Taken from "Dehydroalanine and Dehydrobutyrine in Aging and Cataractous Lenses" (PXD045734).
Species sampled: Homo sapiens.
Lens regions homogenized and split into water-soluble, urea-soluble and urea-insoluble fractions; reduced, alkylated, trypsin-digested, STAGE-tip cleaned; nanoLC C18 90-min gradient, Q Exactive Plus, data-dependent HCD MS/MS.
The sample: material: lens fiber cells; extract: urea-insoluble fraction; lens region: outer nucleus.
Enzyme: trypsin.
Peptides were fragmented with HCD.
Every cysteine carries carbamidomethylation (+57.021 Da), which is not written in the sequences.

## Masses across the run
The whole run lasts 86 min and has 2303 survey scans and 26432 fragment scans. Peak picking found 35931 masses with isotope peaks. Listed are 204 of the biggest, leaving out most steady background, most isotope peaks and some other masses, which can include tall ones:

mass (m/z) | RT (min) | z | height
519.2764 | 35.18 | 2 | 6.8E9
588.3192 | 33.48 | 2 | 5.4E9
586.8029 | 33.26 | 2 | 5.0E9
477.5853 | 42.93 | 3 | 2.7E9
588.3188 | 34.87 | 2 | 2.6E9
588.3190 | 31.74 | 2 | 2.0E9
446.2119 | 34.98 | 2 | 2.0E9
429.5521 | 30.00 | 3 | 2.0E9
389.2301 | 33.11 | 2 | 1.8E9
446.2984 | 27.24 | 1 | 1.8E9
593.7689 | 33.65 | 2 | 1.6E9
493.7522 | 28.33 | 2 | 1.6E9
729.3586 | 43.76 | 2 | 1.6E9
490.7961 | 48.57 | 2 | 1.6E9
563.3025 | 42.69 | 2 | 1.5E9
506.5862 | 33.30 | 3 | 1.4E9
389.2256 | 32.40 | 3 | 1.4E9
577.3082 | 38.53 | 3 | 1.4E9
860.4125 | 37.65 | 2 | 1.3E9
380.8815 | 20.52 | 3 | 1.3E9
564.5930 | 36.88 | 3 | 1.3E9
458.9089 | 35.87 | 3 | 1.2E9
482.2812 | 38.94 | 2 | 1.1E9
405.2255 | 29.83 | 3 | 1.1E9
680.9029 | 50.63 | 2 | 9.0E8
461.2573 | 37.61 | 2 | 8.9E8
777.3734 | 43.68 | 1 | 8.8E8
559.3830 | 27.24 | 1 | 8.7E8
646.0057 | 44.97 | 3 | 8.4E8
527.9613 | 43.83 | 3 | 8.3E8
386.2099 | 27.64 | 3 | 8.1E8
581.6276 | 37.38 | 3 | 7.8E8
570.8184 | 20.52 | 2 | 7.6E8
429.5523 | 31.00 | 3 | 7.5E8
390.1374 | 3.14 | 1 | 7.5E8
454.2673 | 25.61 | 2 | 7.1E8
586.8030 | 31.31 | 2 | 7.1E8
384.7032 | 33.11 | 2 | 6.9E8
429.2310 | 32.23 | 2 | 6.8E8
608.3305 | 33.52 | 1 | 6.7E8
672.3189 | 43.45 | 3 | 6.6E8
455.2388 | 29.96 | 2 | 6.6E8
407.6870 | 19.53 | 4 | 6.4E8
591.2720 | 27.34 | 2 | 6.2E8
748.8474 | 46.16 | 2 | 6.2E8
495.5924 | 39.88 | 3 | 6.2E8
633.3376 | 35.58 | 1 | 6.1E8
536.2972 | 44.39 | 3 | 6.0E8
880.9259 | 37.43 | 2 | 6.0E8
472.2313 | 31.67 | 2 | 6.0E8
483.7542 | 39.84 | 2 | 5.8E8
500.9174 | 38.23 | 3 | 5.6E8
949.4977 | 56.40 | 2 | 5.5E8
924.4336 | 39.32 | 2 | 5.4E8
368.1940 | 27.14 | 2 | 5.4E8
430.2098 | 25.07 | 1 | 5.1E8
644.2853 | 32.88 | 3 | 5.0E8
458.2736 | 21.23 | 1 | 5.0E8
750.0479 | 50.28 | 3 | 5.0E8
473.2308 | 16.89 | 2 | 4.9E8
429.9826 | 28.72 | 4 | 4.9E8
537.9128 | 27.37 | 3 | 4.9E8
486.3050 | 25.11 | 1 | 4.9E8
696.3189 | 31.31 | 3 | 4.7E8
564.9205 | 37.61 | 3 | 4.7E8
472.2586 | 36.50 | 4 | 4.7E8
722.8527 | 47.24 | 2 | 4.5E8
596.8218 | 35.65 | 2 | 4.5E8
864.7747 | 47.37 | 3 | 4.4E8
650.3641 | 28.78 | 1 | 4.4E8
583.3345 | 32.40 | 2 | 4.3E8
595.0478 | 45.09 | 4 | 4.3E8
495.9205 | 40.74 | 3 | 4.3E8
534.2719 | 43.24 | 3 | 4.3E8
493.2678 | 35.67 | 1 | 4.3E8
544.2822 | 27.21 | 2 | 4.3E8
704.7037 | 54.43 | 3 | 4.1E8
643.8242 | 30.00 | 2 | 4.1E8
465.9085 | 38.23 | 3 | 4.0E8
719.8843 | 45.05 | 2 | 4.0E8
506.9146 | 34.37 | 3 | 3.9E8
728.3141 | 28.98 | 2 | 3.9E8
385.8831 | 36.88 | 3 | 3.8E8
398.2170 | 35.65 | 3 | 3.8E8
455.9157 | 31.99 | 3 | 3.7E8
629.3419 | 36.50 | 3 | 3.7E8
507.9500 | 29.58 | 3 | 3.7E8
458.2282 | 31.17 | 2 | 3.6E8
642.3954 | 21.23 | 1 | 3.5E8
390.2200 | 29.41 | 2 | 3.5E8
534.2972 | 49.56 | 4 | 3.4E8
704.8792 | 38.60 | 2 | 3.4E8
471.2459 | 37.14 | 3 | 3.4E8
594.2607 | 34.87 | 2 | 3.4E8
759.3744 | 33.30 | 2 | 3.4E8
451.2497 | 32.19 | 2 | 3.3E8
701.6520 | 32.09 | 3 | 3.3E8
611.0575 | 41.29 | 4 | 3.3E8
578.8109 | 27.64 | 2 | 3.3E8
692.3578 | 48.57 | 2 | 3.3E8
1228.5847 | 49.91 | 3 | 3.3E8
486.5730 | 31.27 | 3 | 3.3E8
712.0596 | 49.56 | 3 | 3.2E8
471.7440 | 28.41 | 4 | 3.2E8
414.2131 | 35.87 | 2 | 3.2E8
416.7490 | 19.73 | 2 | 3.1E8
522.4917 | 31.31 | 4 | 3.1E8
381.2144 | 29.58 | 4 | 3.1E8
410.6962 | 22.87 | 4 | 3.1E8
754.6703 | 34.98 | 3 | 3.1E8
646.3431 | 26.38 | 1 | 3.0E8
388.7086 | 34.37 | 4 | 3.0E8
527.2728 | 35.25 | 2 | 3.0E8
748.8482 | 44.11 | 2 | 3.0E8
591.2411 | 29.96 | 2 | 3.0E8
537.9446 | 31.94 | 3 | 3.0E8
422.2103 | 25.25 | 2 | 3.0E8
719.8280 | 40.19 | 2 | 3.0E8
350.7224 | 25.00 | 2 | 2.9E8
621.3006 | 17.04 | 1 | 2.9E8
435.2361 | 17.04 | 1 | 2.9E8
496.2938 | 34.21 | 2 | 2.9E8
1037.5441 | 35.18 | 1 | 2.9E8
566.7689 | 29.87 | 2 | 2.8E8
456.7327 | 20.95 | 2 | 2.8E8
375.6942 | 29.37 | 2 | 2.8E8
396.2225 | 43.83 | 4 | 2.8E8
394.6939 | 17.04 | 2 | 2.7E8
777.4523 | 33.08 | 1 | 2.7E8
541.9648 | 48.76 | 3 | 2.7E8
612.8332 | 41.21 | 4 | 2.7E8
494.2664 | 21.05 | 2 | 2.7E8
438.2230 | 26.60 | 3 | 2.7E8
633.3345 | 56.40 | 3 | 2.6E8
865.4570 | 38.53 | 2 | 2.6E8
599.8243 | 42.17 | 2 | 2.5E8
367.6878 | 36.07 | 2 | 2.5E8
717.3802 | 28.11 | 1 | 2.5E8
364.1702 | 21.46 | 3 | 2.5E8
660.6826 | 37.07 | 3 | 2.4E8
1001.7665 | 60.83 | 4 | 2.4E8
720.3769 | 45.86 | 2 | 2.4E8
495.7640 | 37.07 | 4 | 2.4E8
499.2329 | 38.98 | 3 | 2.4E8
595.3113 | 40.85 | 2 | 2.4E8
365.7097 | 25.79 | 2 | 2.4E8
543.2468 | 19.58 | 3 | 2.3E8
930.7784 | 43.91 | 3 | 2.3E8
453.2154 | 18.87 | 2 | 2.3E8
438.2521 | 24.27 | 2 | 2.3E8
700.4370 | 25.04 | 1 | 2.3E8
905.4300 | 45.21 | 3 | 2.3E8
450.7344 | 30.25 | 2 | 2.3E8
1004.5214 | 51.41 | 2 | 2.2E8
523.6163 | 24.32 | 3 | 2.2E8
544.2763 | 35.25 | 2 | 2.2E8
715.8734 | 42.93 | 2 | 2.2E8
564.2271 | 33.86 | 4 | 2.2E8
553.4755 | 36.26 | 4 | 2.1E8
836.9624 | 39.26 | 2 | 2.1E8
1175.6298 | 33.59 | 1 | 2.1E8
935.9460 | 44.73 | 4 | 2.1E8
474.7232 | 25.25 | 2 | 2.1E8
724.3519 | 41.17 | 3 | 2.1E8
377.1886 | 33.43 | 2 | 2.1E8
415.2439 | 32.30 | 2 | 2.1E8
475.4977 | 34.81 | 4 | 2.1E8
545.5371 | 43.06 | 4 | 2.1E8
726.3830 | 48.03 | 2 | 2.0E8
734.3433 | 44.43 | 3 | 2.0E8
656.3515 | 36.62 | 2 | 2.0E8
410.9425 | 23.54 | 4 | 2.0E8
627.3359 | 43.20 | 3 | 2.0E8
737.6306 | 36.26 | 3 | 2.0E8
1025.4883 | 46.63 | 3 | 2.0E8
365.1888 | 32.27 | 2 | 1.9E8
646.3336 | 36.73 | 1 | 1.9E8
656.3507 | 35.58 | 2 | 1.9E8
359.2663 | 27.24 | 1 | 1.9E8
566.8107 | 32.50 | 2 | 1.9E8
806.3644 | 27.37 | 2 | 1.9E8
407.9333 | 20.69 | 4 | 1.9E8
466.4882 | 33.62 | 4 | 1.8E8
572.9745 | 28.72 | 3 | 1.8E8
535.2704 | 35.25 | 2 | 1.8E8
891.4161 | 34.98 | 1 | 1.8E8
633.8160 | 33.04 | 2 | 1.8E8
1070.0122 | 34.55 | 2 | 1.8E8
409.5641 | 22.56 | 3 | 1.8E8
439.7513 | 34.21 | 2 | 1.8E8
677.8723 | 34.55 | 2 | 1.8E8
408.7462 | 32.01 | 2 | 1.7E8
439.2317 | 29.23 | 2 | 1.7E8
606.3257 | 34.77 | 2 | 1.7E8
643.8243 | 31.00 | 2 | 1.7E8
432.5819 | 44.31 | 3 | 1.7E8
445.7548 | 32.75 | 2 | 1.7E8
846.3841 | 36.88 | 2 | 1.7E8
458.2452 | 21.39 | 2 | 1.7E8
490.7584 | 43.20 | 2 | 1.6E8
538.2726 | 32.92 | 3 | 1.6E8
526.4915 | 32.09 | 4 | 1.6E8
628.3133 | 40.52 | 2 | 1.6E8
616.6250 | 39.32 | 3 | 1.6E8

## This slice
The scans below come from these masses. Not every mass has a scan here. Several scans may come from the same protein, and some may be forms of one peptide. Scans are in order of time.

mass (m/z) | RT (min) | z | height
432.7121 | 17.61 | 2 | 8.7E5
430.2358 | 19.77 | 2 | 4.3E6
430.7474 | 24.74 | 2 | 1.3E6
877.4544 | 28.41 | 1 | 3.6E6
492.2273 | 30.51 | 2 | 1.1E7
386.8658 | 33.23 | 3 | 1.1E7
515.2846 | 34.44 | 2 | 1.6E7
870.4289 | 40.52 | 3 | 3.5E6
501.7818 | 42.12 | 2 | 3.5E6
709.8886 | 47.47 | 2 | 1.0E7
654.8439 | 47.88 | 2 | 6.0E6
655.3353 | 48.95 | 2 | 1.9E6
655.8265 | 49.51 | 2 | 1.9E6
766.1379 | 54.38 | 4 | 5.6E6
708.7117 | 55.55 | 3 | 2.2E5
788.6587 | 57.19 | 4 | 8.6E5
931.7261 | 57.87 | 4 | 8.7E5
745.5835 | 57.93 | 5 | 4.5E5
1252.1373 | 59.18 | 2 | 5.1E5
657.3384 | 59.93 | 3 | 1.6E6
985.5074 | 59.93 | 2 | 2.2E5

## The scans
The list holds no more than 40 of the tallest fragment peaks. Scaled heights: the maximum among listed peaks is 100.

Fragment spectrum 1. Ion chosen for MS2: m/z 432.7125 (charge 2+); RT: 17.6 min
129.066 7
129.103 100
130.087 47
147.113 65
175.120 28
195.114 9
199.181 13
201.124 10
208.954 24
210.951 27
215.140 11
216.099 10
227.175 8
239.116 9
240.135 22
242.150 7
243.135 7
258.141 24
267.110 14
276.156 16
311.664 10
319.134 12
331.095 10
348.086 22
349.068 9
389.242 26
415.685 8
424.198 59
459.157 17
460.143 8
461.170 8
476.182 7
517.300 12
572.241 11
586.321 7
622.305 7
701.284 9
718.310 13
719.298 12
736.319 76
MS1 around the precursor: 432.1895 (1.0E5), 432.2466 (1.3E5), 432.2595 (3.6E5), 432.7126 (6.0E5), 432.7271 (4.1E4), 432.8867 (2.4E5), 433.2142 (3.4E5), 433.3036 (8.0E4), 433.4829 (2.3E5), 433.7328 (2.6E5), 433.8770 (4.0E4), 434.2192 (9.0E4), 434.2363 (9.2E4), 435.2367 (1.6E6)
First choice: SMEQLEK
Conf.: high
Alternative assignments: nothing close
Peak annotations: y1-H2O = 129.103 | y1 = 147.113 | prec-NH3++ = 424.198 | y1-NH3 = 130.087 | y3 = 389.242 | b4-NH3 = 459.157 | y2 = 276.156 | b6 = 718.310 | y4 = 517.300 | b5-NH3 = 572.241 | b6-NH3 = 701.284 | b4 = 476.182

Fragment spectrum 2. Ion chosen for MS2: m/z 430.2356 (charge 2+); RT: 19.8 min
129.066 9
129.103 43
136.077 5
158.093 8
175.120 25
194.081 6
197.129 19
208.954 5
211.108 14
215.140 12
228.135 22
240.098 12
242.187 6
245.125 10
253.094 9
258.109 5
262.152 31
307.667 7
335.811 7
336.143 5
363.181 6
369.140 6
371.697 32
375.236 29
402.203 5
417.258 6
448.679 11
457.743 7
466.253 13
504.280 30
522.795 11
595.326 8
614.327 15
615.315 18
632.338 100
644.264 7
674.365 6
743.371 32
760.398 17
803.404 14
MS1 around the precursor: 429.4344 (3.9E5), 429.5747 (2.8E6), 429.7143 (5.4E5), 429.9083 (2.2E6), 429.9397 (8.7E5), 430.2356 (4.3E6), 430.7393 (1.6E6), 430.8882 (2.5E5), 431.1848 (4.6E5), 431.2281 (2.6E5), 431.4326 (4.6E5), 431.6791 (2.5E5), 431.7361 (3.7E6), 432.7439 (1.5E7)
First choice: VQQELSR
Conf.: very high
Alternative assignments: nothing close
Peak annotations: y5 = 632.338 | y6-H2O++ = 371.697 | y6-NH3 = 743.371 | y2 = 262.152 | y4 = 504.280 | y3 = 375.236 | y1 = 175.120 | b2 = 228.135 | y5-NH3 = 615.315 | y6 = 760.398 | y5-H2O = 614.327 | b2-NH3 = 211.108 | internal QE-H2O = 240.098 | y2-NH3 = 245.125 | y1-NH3 = 158.093 | y5-H2O++ = 307.667 | internal QE = 258.109

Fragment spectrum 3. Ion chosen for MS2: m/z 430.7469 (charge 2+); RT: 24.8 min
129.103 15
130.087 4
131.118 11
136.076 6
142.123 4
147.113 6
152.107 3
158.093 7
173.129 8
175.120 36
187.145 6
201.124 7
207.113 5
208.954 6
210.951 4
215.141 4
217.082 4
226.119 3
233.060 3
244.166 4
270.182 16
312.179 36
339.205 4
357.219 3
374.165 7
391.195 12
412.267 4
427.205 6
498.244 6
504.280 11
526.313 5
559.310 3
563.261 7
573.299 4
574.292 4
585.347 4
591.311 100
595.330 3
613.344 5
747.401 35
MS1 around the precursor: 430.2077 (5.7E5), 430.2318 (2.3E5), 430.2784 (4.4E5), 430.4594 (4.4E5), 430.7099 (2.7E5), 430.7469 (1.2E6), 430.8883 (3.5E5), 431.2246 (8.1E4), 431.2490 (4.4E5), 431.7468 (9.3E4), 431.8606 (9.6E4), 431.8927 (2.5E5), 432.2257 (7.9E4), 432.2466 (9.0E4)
First choice: not identified

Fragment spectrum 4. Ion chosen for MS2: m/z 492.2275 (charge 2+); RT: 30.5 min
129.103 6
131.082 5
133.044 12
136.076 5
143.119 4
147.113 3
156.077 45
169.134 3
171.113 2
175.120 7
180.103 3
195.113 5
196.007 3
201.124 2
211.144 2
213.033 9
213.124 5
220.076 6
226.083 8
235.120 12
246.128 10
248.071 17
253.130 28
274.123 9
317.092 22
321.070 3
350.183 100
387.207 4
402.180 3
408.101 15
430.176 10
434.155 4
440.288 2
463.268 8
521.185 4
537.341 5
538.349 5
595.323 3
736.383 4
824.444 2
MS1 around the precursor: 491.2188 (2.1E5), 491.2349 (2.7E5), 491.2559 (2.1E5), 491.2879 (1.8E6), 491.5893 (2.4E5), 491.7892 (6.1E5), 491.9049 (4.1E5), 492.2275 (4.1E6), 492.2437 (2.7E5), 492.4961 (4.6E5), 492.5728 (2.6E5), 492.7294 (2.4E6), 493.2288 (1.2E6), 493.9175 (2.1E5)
First choice: SCCLIPPH
Conf.: very high
Alternative assignments: nothing close
Peak annotations: y3 = 350.183 | y1 = 156.077 | y2 = 253.130 | b2 = 248.071 | b3 = 408.101 | Imm-C(cam) = 133.044 | y2-H2O = 235.120 | internal CL-CO = 246.128 | internal CL = 274.123 | y4 = 463.268 | a2 = 220.076 | internal PP = 195.113 | b4 = 521.185 | internal CLI = 387.207 | y6 = 736.383 | internal CCL = 434.155 | internal CC = 321.070 | internal IP = 211.144

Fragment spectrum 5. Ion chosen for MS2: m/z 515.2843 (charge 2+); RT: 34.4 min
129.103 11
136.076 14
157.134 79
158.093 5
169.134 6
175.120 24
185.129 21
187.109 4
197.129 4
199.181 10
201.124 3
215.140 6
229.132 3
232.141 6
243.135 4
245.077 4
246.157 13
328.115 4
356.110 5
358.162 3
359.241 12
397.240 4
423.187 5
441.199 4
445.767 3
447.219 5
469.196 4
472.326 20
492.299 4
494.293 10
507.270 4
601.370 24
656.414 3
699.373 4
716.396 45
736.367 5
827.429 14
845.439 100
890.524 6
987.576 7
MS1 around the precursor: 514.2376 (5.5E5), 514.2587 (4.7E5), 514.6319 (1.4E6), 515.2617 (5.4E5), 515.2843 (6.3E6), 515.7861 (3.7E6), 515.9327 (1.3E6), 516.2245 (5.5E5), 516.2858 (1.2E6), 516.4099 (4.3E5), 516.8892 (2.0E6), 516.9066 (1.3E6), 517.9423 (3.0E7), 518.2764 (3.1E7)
First choice: AIEN[+0.9840]ELLAR
Conf.: very high
Alternative assignments: nothing close
Peak annotations: y7 = 845.439 | a2 = 157.134 | y6 = 716.396 | y5 = 601.370 | y1 = 175.120 | b2 = 185.129 | y4 = 472.326 | y7-H2O = 827.429 | y2 = 246.157 | y3 = 359.241 | internal IE-CO = 215.140 | y1-NH3 = 158.093 | internal IE = 243.135 | internal EN[+0.9840] = 245.077 | y6-NH3 = 699.373 | internal IEN[+0.9840] = 358.162 | y2-NH3 = 229.132

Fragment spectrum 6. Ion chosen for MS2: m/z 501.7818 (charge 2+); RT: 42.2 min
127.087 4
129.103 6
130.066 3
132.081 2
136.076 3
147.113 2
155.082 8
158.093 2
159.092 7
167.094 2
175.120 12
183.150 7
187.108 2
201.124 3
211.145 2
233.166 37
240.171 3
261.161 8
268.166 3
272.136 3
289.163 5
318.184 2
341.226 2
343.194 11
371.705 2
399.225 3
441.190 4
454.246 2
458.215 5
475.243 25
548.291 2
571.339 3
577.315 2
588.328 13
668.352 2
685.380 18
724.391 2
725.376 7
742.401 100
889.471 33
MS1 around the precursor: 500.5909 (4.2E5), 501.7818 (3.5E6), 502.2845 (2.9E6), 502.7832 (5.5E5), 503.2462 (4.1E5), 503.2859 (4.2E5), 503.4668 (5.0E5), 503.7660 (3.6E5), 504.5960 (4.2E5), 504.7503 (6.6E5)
First choice: IFGPIWNR
Conf.: very high
Alternative assignments: nothing close
Peak annotations: y6 = 742.401 | a2 = 233.166 | y7 = 889.471 | y3 = 475.243 | y5 = 685.380 | y4 = 588.328 | y1 = 175.120 | y5++ = 343.194 | internal GP = 155.082 | b2 = 261.161 | Imm-W = 159.092 | y6-NH3 = 725.376 | internal PI-CO = 183.150 | y3-NH3 = 458.215 | y2 = 289.163 | internal GP-CO = 127.087 | y2-NH3 = 272.136 | internal GPI = 268.166 | b3 = 318.184 | internal PI = 211.145 | y1-NH3 = 158.093 | y6++ = 371.705 | y5-NH3 = 668.352 | internal GPIW = 454.246

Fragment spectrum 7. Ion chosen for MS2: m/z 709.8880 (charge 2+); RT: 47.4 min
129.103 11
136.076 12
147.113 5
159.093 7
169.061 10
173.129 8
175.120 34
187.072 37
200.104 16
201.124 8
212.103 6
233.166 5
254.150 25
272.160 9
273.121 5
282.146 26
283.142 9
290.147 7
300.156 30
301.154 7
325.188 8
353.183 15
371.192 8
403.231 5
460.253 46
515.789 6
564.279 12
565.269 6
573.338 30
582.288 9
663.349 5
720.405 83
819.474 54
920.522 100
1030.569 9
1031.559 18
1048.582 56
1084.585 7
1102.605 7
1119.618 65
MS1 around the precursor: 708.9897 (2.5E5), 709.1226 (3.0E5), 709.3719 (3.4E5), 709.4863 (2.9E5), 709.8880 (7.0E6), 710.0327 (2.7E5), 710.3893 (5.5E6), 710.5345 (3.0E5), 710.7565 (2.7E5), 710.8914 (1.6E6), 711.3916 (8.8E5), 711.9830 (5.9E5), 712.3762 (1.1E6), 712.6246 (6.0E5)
First choice: EGIAQTVFLGLN[+0.9840]R
Conf.: very high
Alternative assignments: nothing close
Peak annotations: y8 = 920.522 | y6 = 720.405 | y10 = 1119.618 | y9 = 1048.582 | y7 = 819.474 | y4 = 460.253 | b2 = 187.072 | y1 = 175.120 | y5 = 573.338 | b3 = 300.156 | b3-H2O = 282.146 | y9-NH3 = 1031.559 | internal AQ = 200.104 | b4-H2O = 353.183 | b2-H2O = 169.061 | y9-H2O = 1030.569 | a3 = 272.160 | internal AQT-H2O = 283.142 | b6-H2O = 582.288 | internal TV-CO = 173.129 | b4 = 371.192 | internal TV = 201.124 | y2 = 290.147 | internal AQT = 301.154 | y9-H2O++ = 515.789 | y2-NH3 = 273.121 | y3 = 403.231

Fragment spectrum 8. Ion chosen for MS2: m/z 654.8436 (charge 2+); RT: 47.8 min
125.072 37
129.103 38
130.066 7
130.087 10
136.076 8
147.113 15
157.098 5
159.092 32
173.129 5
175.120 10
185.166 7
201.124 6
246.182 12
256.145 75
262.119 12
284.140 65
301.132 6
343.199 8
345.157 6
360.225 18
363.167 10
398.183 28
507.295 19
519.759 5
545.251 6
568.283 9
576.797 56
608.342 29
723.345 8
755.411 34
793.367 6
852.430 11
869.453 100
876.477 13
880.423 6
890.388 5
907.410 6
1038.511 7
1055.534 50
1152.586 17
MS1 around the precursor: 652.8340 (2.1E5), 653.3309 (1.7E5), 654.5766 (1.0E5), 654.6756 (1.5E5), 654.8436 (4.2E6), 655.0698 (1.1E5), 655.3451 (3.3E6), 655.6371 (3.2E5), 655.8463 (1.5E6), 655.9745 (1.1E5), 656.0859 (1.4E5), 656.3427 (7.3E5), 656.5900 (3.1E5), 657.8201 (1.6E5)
First choice: GVPWNFTFNVK
Conf.: very high
Alternative assignments: nothing close
Peak annotations: y7 = 869.453 | internal PW-CO = 256.145 | internal PW = 284.140 | y9++ = 576.797 | y8 = 1055.534 | a2 = 129.103 | y6 = 755.411 | Imm-W = 159.092 | y5 = 608.342 | internal PWN = 398.183 | y4 = 507.295 | y3 = 360.225 | y9 = 1152.586 | y1 = 147.113 | internal NF = 262.119 | y2 = 246.182 | y7-NH3 = 852.430 | y1-NH3 = 130.087 | internal NFT = 363.167 | y9-NH3++ = 568.283 | y3-NH3 = 343.199 | y8-NH3 = 1038.511 | internal NFT-H2O = 345.157 | internal WN = 301.132 | internal PWNF = 545.251 | internal PWNFTF = 793.367 | y8-NH3++ = 519.759 | b2 = 157.098

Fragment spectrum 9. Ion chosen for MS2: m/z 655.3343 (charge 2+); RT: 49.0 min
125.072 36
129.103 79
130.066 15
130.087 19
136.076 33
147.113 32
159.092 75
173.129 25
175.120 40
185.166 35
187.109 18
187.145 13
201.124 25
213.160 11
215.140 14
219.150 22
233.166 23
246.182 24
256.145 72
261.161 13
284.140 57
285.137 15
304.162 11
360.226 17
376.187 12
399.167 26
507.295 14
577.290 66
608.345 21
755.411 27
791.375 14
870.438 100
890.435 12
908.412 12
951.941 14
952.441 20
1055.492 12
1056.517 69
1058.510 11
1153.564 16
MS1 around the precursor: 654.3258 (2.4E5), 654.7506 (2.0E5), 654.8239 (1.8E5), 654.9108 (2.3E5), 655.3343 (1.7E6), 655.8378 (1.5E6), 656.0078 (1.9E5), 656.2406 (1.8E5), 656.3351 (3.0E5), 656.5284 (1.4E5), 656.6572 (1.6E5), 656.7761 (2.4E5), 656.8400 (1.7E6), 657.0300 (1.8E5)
Compared with scan 8, the neutral mass is about 0.98 Da heavier. Recurring here: that scan's y1, y2, y3, y4, y5 and y6. Moved by the same mass, divided by the ion's charge: that scan's y7 to 870.438, y8 to 1056.517, y9 to 1153.564, y9++ to 577.290.
First choice: GVPWN[+0.9840]FTFNVK
Conf.: very high
Alternative assignments: nothing close
Peak annotations: y7 = 870.438 | a2 = 129.103 | Imm-W = 159.092 | internal PW-CO = 256.145 | y8 = 1056.517 | y9++ = 577.290 | internal PW = 284.140 | y1 = 147.113 | y6 = 755.411 | internal PWN[+0.9840] = 399.167 | y2 = 246.182 | y5 = 608.345 | y1-NH3 = 130.087 | y3 = 360.226 | y9 = 1153.564 | y4 = 507.295

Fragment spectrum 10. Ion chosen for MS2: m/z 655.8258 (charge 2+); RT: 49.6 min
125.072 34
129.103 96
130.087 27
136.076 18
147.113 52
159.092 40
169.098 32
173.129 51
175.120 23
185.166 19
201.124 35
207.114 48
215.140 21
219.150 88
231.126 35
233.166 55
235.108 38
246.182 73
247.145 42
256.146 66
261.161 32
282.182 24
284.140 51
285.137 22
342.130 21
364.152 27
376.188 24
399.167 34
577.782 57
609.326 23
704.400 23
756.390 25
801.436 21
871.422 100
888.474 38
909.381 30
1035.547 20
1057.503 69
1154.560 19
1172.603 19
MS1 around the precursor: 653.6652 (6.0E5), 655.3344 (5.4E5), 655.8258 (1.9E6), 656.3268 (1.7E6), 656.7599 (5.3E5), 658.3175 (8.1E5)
Against scan 9, this peptide measures about 0.98 Da heavier. Recurring here: that scan's y1 and y2. Shifted by that mass: scan 9's y5 to 609.326, y6 to 756.390, y7 to 871.422, y8 to 1057.503, y9 to 1154.560.
First choice: GVPWN[+0.9840]FTFN[+0.9840]VK
Conf.: very high
Alternative assignments: nothing close
Peak annotations: y7 = 871.422 | a2 = 129.103 | y2 = 246.182 | y8 = 1057.503 | y9++ = 577.782 | y1 = 147.113 | Imm-W = 159.092 | internal PWN[+0.9840] = 399.167 | y1-NH3 = 130.087 | internal N[+0.9840]FT = 364.152 | y6 = 756.390 | y5 = 609.326 | y9 = 1154.560

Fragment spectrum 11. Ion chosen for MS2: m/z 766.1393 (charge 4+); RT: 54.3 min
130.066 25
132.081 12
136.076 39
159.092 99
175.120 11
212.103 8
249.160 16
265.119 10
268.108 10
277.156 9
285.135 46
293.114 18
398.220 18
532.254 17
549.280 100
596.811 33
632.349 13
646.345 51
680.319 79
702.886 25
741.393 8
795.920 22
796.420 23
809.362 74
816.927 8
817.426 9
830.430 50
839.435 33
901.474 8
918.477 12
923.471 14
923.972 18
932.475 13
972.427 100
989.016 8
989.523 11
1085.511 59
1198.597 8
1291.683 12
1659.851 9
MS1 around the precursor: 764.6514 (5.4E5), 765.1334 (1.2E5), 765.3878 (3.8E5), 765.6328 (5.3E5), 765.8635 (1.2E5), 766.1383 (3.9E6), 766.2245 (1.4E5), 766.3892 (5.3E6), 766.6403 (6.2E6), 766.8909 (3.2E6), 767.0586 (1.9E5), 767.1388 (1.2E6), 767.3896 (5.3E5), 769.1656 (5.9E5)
First choice: FHLTEIHSLNVLEGSWILYEMPNYR
Conf.: very high
Alternative assignments: nothing close
Peak annotations: y4 = 549.280 | y7 = 972.427 | Imm-W = 159.092 | y5 = 680.319 | y6 = 809.362 | y8 = 1085.511 | b11++ = 646.345 | b15-H2O++ = 830.430 | b2 = 285.135 | Imm-Y = 136.076 | b10++ = 596.811 | b15++ = 839.435 | b12++ = 702.886 | b14++ 13C = 796.420 | b14++ = 795.920 | b16-H2O++ 13C = 923.972 | internal YE = 293.114 | b3 = 398.220 | y4-NH3 = 532.254 | internal LY-CO = 249.160 | b16-H2O++ = 923.471 | b16++ = 932.475 | b11 = 1291.683 | b17++ 13C = 989.523 | y1 = 175.120 | internal YE-CO = 265.119 | b15-H2O = 1659.851 | internal LY = 277.156 | b6 = 741.393 | y9 = 1198.597 | b17++ = 989.016 | internal PN = 212.103

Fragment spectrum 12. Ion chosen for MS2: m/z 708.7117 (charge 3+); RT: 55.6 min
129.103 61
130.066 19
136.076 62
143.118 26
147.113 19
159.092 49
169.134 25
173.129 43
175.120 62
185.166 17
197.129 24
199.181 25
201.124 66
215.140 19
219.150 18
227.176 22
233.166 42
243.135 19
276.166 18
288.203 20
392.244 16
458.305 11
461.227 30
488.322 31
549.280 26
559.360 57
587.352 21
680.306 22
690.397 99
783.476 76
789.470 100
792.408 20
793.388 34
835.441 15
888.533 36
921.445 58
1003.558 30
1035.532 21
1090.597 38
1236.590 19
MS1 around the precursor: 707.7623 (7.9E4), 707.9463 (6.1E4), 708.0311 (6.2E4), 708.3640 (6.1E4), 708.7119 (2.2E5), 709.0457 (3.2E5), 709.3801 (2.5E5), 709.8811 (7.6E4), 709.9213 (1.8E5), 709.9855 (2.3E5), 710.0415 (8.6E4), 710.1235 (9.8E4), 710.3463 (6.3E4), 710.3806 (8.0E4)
First choice: VQHQ[+0.9840]DALQISDVVMASLLR
Conf.: low
Alternative assignments: VQ[+0.9840]HQDALQISDVVMASLLR - low
The doubt is over which residue is modified.
Peak annotations for the leading candidate: y7 = 789.470 | y6 = 690.397 | internal IS = 201.124 | y1 = 175.120 | b8 = 921.445 | y5 = 559.360 | internal IS-CO = 173.129 | y10 = 1090.597 | y8 = 888.533 | b7 = 793.388 | y4 = 488.322 | b8++ = 461.227 | y9 = 1003.558 | internal LL-CO = 199.181 | b6 = 680.306 | internal LL = 227.176 | y2 = 288.203 | b11 = 1236.590

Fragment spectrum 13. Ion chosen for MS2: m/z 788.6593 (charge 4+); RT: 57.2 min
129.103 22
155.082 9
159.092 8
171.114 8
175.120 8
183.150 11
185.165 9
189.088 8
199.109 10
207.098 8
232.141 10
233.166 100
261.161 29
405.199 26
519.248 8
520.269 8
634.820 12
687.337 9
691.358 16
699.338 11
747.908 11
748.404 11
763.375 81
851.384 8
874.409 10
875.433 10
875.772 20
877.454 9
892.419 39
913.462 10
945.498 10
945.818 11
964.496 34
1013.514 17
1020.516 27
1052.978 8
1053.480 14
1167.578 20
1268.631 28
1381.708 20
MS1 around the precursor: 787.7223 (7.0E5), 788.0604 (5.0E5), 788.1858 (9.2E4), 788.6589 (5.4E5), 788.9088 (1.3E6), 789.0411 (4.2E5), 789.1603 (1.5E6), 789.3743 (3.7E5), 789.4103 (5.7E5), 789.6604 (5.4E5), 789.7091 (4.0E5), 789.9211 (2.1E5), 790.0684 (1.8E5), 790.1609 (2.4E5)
First choice: IFGPIWNRDN[+0.9840]IACVILTFKEPFGTEGR
Conf.: low
Alternative assignments: IFGPIWN[+0.9840]RDNIACVILTFKEPFGTEGR - very low
The doubt is over which residue is modified.
Peak annotations for the leading candidate: a2 = 233.166 | y7 = 763.375 | y8 = 892.419 | y25+++ = 964.496 | b2 = 261.161 | y11 = 1268.631 | y9 = 1020.516 | y12 = 1381.708 | y22+++ 13C = 875.772 | y10 = 1167.578 | y26+++ = 1013.514 | y12++ = 691.358 | y11++ = 634.820 | y13++ 13C = 748.404 | y13++ = 747.908 | y8-H2O = 874.409 | y24+++ = 945.498 | y22+++ = 875.433 | y2 = 232.141 | internal GP = 155.082 | y15++ = 877.454 | y1 = 175.120 | Imm-W = 159.092 | y5 = 519.248

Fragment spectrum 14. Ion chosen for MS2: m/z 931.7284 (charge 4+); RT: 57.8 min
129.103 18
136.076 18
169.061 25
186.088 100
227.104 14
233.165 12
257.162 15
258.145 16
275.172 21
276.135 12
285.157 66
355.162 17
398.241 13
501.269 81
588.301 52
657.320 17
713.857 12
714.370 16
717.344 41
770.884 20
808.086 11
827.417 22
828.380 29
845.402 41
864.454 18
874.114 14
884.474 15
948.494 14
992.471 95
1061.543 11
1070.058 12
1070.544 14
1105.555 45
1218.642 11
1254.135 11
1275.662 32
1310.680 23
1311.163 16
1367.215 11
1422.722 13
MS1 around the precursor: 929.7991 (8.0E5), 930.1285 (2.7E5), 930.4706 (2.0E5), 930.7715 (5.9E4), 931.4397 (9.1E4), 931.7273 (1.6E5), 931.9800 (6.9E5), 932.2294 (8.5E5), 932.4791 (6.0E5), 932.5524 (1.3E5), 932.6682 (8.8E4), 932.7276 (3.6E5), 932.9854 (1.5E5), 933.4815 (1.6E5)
First choice: GQVLFDKVCEHLNLLEKDYFGLLFQESPEQK
Conf.: very high
Alternative assignments: nothing close
Peak annotations: b2 = 186.088 | y8 = 992.471 | y4 = 501.269 | b3 = 285.157 | y5 = 588.301 | y9 = 1105.555 | y6 = 717.344 | y7 = 845.402 | y11 = 1275.662 | y7-NH3 = 828.380 | b2-NH3 = 169.061 | y2 = 275.172 | b13++ = 770.884 | Imm-Y = 136.076 | y1-H2O = 129.103 | b11++ = 657.320 | internal PEQ = 355.162 | y2-NH3 = 258.145 | a3 = 257.162 | internal PE = 227.104 | b16++ = 948.494 | y12 = 1422.722 | b4 = 398.241 | b18++ = 1070.058 | internal FQ = 276.135 | b12++ = 713.857 | y10 = 1218.642 | b18-NH3++ = 1061.543

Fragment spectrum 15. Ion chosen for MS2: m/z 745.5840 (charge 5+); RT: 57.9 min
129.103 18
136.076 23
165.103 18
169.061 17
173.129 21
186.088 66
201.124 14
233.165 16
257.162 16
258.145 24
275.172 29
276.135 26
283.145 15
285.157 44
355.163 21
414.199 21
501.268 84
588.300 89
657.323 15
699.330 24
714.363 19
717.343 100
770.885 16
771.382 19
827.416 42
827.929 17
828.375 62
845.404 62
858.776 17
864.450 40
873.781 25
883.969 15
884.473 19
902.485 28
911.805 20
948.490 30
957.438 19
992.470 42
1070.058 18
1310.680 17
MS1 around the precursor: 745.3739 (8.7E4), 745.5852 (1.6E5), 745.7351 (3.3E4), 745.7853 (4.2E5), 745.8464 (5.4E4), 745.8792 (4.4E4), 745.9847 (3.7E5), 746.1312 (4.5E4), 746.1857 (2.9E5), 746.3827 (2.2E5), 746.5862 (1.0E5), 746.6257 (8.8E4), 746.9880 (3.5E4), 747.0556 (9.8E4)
Same neutral mass as scan 14, in a different charge state and at about the same time. Recurring here: scan 14's b16++, b18++, y2, y4, y5, y6, y7 and y8.
First choice: GQVLFDKVCEHLNLLEKDYFGLLFQESPEQK
Conf.: very high
Alternative assignments: nothing close
Peak annotations: y6 = 717.343 | y5 = 588.300 | y4 = 501.268 | b2 = 186.088 | y7 = 845.404 | y7-NH3 = 828.375 | b3 = 285.157 | y8 = 992.470 | b16++ = 948.490 | y2 = 275.172 | internal FQ = 276.135 | b22+++ = 873.781 | y6-H2O = 699.330 | y2-NH3 = 258.145 | Imm-Y = 136.076 | internal PEQ = 355.163 | y7-H2O++ = 414.199 | b13++ 13C = 771.382 | b15++ 13C = 884.473 | y1-H2O = 129.103 | b18++ = 1070.058 | b2-NH3 = 169.061 | a3 = 257.162 | b13++ = 770.885 | b15++ = 883.969 | b11++ = 657.323

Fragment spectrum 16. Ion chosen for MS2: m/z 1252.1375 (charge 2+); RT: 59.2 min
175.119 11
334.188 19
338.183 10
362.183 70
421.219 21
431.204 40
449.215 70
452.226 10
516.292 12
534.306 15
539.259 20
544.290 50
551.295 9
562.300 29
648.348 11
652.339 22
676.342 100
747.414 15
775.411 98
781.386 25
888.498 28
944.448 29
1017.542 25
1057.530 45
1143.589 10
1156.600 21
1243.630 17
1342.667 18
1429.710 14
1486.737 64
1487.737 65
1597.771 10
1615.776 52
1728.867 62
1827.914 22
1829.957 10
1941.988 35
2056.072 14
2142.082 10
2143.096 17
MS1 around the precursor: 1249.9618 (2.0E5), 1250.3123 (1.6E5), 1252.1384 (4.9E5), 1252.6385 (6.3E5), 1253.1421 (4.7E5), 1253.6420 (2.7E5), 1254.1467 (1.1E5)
First choice: ELGFGATVIEN[+0.9840]ADEGDGVLELVVR
Conf.: low
Alternative assignments: nothing close
Peak annotations: b7 = 676.342 | b8 = 775.411 | y14 13C = 1487.737 | y14 = 1486.737 | y16 = 1728.867 | y15 = 1615.776 | b9 = 888.498 | b10 = 1017.542 | y17 = 1827.914 | prec-NH3++ = 1243.630 | y1 = 175.119 | y15-H2O = 1597.771

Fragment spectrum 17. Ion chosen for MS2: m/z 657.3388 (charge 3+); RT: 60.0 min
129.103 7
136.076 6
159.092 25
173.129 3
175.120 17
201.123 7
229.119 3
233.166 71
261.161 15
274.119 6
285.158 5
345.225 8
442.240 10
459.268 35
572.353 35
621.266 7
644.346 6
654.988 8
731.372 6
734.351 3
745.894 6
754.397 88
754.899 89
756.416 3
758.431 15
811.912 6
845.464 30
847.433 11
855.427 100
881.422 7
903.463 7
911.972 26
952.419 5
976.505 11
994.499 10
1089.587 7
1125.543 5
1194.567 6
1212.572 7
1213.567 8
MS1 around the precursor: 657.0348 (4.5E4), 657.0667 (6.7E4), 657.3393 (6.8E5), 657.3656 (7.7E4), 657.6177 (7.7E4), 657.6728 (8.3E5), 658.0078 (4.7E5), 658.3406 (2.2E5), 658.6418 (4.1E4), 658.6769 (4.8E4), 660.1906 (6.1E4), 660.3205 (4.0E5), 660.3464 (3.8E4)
First choice: FLSDFRDLMSWINGIR
Conf.: very high
Alternative assignments: nothing close
Peak annotations: y14++ = 855.427 | y12++ 13C = 754.899 | y12++ = 754.397 | a2 = 233.166 | y5 = 572.353 | y4 = 459.268 | y7 = 845.464 | y15++ = 911.972 | Imm-W = 159.092 | y1 = 175.120 | y6 = 758.431 | b2 = 261.161 | y8 = 976.505 | b8 = 994.499 | y4-NH3 = 442.240 | b10 13C = 1213.567 | y3 = 345.225 | b7 = 881.422 | b10 = 1212.572 | y9 = 1089.587 | internal LS = 201.123 | y15-NH3++ = 903.463 | y13++ = 811.912 | b10-H2O = 1194.567 | internal SW = 274.119 | b9 = 1125.543 | internal ING = 285.158 | internal LS-CO = 173.129 | internal DL = 229.119

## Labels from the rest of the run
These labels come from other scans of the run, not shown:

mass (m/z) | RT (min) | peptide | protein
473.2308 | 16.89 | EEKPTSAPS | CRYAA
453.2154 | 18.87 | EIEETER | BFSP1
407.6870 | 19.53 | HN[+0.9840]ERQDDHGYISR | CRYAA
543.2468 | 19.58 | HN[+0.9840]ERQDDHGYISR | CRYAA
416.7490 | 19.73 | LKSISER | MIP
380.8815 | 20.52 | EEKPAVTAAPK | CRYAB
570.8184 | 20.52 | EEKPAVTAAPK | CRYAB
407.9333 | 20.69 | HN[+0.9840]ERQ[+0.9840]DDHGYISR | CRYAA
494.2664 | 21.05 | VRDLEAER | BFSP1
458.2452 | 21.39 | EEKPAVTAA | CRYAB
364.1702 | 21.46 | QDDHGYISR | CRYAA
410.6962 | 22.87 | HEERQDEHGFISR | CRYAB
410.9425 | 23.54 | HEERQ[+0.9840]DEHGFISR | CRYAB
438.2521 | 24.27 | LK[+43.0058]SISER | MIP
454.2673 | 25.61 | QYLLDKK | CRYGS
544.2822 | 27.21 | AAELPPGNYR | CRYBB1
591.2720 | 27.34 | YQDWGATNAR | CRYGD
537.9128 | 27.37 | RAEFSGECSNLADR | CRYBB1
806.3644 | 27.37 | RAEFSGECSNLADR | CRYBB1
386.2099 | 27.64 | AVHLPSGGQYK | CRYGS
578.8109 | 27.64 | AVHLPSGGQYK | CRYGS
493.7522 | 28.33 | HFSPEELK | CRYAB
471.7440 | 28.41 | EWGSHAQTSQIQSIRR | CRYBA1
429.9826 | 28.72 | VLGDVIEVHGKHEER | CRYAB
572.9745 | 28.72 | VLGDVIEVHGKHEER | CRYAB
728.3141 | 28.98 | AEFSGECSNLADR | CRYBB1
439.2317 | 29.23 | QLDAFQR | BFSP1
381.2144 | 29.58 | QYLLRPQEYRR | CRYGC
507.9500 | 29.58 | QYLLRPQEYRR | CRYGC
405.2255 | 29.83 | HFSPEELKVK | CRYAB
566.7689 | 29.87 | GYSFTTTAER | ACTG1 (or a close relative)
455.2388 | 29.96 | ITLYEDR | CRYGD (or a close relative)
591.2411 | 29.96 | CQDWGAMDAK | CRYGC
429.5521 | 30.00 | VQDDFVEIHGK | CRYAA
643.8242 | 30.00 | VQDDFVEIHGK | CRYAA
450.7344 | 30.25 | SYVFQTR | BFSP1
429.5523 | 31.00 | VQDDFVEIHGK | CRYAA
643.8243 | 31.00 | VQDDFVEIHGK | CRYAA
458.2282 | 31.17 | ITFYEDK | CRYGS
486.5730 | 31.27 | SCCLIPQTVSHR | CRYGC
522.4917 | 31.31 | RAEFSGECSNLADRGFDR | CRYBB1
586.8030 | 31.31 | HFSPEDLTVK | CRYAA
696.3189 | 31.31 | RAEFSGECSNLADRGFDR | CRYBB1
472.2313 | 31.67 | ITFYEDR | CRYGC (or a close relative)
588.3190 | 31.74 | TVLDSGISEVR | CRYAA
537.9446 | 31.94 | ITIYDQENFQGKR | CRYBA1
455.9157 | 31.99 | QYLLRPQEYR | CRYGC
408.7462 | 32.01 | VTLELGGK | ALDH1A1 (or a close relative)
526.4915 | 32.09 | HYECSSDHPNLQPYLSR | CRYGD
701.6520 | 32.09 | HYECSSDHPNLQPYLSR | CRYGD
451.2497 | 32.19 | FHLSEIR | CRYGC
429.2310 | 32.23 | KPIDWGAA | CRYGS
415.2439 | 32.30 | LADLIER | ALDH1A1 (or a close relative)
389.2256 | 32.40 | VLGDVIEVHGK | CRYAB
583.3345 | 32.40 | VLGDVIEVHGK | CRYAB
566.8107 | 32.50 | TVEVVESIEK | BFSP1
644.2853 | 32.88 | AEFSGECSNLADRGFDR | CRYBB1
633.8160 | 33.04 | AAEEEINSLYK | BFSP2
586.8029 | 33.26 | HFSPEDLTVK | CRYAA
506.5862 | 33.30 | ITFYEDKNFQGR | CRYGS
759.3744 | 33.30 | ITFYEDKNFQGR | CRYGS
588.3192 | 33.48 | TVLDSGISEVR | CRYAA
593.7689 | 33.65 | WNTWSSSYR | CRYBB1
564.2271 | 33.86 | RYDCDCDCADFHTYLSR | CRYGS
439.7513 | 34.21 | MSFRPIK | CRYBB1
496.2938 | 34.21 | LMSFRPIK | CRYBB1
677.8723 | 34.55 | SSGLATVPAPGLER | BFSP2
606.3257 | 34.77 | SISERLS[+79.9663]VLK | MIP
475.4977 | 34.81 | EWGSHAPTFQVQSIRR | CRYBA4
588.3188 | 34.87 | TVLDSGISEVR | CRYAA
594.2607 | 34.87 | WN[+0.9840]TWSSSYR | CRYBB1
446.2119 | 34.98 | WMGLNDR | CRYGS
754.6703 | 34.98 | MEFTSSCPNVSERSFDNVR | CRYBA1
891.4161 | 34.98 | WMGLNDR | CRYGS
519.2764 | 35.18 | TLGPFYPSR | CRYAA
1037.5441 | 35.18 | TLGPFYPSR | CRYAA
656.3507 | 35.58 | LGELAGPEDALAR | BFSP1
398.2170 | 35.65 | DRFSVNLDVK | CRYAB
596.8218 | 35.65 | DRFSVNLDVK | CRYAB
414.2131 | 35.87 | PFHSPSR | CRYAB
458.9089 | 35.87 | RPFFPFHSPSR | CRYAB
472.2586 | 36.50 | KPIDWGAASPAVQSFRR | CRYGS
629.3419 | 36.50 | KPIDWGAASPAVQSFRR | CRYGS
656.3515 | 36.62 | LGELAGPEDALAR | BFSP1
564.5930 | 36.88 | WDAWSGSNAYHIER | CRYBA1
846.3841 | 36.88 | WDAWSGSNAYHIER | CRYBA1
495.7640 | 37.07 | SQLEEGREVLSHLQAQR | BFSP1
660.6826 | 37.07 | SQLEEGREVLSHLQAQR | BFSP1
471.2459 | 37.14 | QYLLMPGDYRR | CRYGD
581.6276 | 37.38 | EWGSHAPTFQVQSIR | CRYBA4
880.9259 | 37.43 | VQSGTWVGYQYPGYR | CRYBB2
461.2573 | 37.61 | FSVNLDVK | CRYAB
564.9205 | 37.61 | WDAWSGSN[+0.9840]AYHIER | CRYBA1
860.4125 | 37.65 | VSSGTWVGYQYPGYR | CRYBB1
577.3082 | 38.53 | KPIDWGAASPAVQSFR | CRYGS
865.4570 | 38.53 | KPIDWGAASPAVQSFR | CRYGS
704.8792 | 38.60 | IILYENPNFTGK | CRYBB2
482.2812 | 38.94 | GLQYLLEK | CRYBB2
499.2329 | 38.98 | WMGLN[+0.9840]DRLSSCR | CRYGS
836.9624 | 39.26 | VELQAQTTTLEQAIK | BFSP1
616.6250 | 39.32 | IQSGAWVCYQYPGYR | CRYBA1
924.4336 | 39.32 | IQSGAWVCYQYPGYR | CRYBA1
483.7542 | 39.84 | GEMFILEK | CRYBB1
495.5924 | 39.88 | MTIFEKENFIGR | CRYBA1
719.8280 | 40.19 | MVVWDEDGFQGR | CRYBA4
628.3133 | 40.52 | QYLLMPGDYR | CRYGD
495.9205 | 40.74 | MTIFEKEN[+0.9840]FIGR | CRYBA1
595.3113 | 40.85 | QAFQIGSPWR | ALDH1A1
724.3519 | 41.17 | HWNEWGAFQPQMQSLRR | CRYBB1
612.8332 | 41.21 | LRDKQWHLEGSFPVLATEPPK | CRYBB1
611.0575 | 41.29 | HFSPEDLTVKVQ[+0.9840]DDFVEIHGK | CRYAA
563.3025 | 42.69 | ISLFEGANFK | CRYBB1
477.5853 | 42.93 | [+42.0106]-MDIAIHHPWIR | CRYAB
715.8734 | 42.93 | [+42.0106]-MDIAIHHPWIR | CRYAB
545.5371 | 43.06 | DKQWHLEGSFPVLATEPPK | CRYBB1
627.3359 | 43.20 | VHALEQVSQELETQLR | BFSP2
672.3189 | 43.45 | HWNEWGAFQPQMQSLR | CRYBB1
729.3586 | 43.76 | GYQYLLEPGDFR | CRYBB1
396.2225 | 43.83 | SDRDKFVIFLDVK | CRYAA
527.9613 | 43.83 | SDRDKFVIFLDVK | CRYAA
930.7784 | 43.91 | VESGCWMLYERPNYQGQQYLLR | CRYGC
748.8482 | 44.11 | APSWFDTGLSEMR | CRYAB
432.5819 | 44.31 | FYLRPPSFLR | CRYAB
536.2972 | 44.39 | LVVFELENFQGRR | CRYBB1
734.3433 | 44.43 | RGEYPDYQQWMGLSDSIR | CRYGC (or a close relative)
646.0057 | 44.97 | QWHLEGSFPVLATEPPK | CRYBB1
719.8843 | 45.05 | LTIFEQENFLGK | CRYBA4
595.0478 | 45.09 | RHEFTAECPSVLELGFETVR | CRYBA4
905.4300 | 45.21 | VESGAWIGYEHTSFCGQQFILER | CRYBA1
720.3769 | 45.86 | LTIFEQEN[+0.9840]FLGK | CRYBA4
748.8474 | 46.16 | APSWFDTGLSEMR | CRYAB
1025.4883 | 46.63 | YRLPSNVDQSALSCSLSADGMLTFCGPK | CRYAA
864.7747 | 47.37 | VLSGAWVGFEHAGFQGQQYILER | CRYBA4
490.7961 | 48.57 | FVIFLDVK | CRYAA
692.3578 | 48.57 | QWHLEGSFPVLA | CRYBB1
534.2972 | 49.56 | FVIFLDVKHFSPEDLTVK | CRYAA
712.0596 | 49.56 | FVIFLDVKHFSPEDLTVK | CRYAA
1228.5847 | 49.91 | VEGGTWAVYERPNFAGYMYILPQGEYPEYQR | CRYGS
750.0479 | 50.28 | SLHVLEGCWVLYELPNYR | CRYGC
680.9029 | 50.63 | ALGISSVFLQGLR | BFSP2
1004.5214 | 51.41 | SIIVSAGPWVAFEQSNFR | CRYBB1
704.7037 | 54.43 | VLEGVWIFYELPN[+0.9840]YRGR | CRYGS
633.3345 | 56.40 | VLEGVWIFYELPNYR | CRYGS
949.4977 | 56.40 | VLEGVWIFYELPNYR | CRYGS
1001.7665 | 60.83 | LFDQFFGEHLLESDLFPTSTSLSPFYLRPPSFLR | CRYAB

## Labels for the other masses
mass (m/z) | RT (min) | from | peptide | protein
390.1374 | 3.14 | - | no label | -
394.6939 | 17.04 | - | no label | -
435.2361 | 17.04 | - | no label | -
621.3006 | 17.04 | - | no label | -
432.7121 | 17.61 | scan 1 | SMEQLEK | CA14
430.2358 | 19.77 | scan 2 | VQQELSR | GSS (or a close relative)
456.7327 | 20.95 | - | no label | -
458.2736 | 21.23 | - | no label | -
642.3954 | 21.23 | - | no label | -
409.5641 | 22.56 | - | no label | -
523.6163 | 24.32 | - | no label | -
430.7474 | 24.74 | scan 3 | no label | -
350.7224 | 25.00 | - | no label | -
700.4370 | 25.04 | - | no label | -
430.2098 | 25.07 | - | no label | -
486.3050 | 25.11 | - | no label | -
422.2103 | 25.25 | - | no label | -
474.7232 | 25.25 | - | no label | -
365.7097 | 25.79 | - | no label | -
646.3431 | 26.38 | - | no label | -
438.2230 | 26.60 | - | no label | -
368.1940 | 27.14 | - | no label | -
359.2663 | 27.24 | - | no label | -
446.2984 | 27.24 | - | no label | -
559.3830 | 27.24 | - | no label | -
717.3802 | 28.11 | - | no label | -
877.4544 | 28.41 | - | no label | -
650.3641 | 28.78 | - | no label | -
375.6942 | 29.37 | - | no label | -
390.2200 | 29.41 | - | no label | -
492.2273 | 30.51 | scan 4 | SCCLIPPH | CRYGB
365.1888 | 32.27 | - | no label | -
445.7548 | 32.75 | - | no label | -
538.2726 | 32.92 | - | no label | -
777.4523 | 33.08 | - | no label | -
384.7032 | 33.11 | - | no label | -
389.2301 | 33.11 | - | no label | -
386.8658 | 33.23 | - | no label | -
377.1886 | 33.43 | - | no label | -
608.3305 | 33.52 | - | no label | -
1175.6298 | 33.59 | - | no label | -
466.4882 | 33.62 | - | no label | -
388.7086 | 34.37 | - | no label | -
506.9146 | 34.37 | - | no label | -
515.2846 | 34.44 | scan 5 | AIEN[+0.9840]ELLAR | GSS
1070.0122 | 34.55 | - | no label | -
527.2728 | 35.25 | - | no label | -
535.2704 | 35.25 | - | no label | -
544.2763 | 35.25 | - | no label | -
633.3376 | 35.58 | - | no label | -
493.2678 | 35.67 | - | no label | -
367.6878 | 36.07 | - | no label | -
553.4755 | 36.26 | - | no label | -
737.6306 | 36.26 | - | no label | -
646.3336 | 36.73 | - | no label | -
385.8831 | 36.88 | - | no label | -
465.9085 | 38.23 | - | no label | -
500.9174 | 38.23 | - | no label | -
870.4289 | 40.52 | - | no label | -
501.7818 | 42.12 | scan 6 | IFGPIWNR | G6PD
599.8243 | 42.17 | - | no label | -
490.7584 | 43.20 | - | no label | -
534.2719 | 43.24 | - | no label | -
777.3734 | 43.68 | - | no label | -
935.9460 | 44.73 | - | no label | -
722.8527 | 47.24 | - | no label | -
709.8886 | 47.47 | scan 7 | EGIAQTVFLGLN[+0.9840]R | GSS
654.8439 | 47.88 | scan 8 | GVPWNFTFNVK | EPB41
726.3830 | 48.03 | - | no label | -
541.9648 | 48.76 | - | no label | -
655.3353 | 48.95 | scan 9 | GVPWN[+0.9840]FTFNVK | EPB41
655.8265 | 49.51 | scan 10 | GVPWN[+0.9840]FTFN[+0.9840]VK | EPB41
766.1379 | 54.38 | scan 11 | FHLTEIHSLNVLEGSWILYEMPNYR | CRYGB
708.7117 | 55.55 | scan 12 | VQHQ[+0.9840]DALQISDVVMASLLR (site uncertain) | KPNB1
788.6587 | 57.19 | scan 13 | IFGPIWNRDN[+0.9840]IACVILTFKEPFGTEGR (only a guess) | G6PD, if the peptide is right
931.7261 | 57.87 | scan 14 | GQVLFDKVCEHLNLLEKDYFGLLFQESPEQK | EPB41L2
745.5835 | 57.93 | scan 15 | GQVLFDKVCEHLNLLEKDYFGLLFQESPEQK | EPB41L2
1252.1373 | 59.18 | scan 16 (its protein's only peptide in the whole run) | ELGFGATVIEN[+0.9840]ADEGDGVLELVVR (only a guess) | ATP7A, if the peptide is right (rests on one peptide)
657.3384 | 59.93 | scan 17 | FLSDFRDLMSWINGIR | SPTAN1
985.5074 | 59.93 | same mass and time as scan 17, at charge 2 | FLSDFRDLMSWINGIR | SPTAN1

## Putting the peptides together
- Scans 2, 5 and 7: 3 peptides of Glutathione synthetase (GSS, P48637). These scans cover residues 113-125, 222-230 and 307-313 of its 474 residues. 1 of the peptides could also come from a close relative.
- Scans 4 and 11: 2 peptides of Gamma-crystallin B (CRYGB, P07316). These scans cover residues 78-85 and 117-141 of its 175 residues.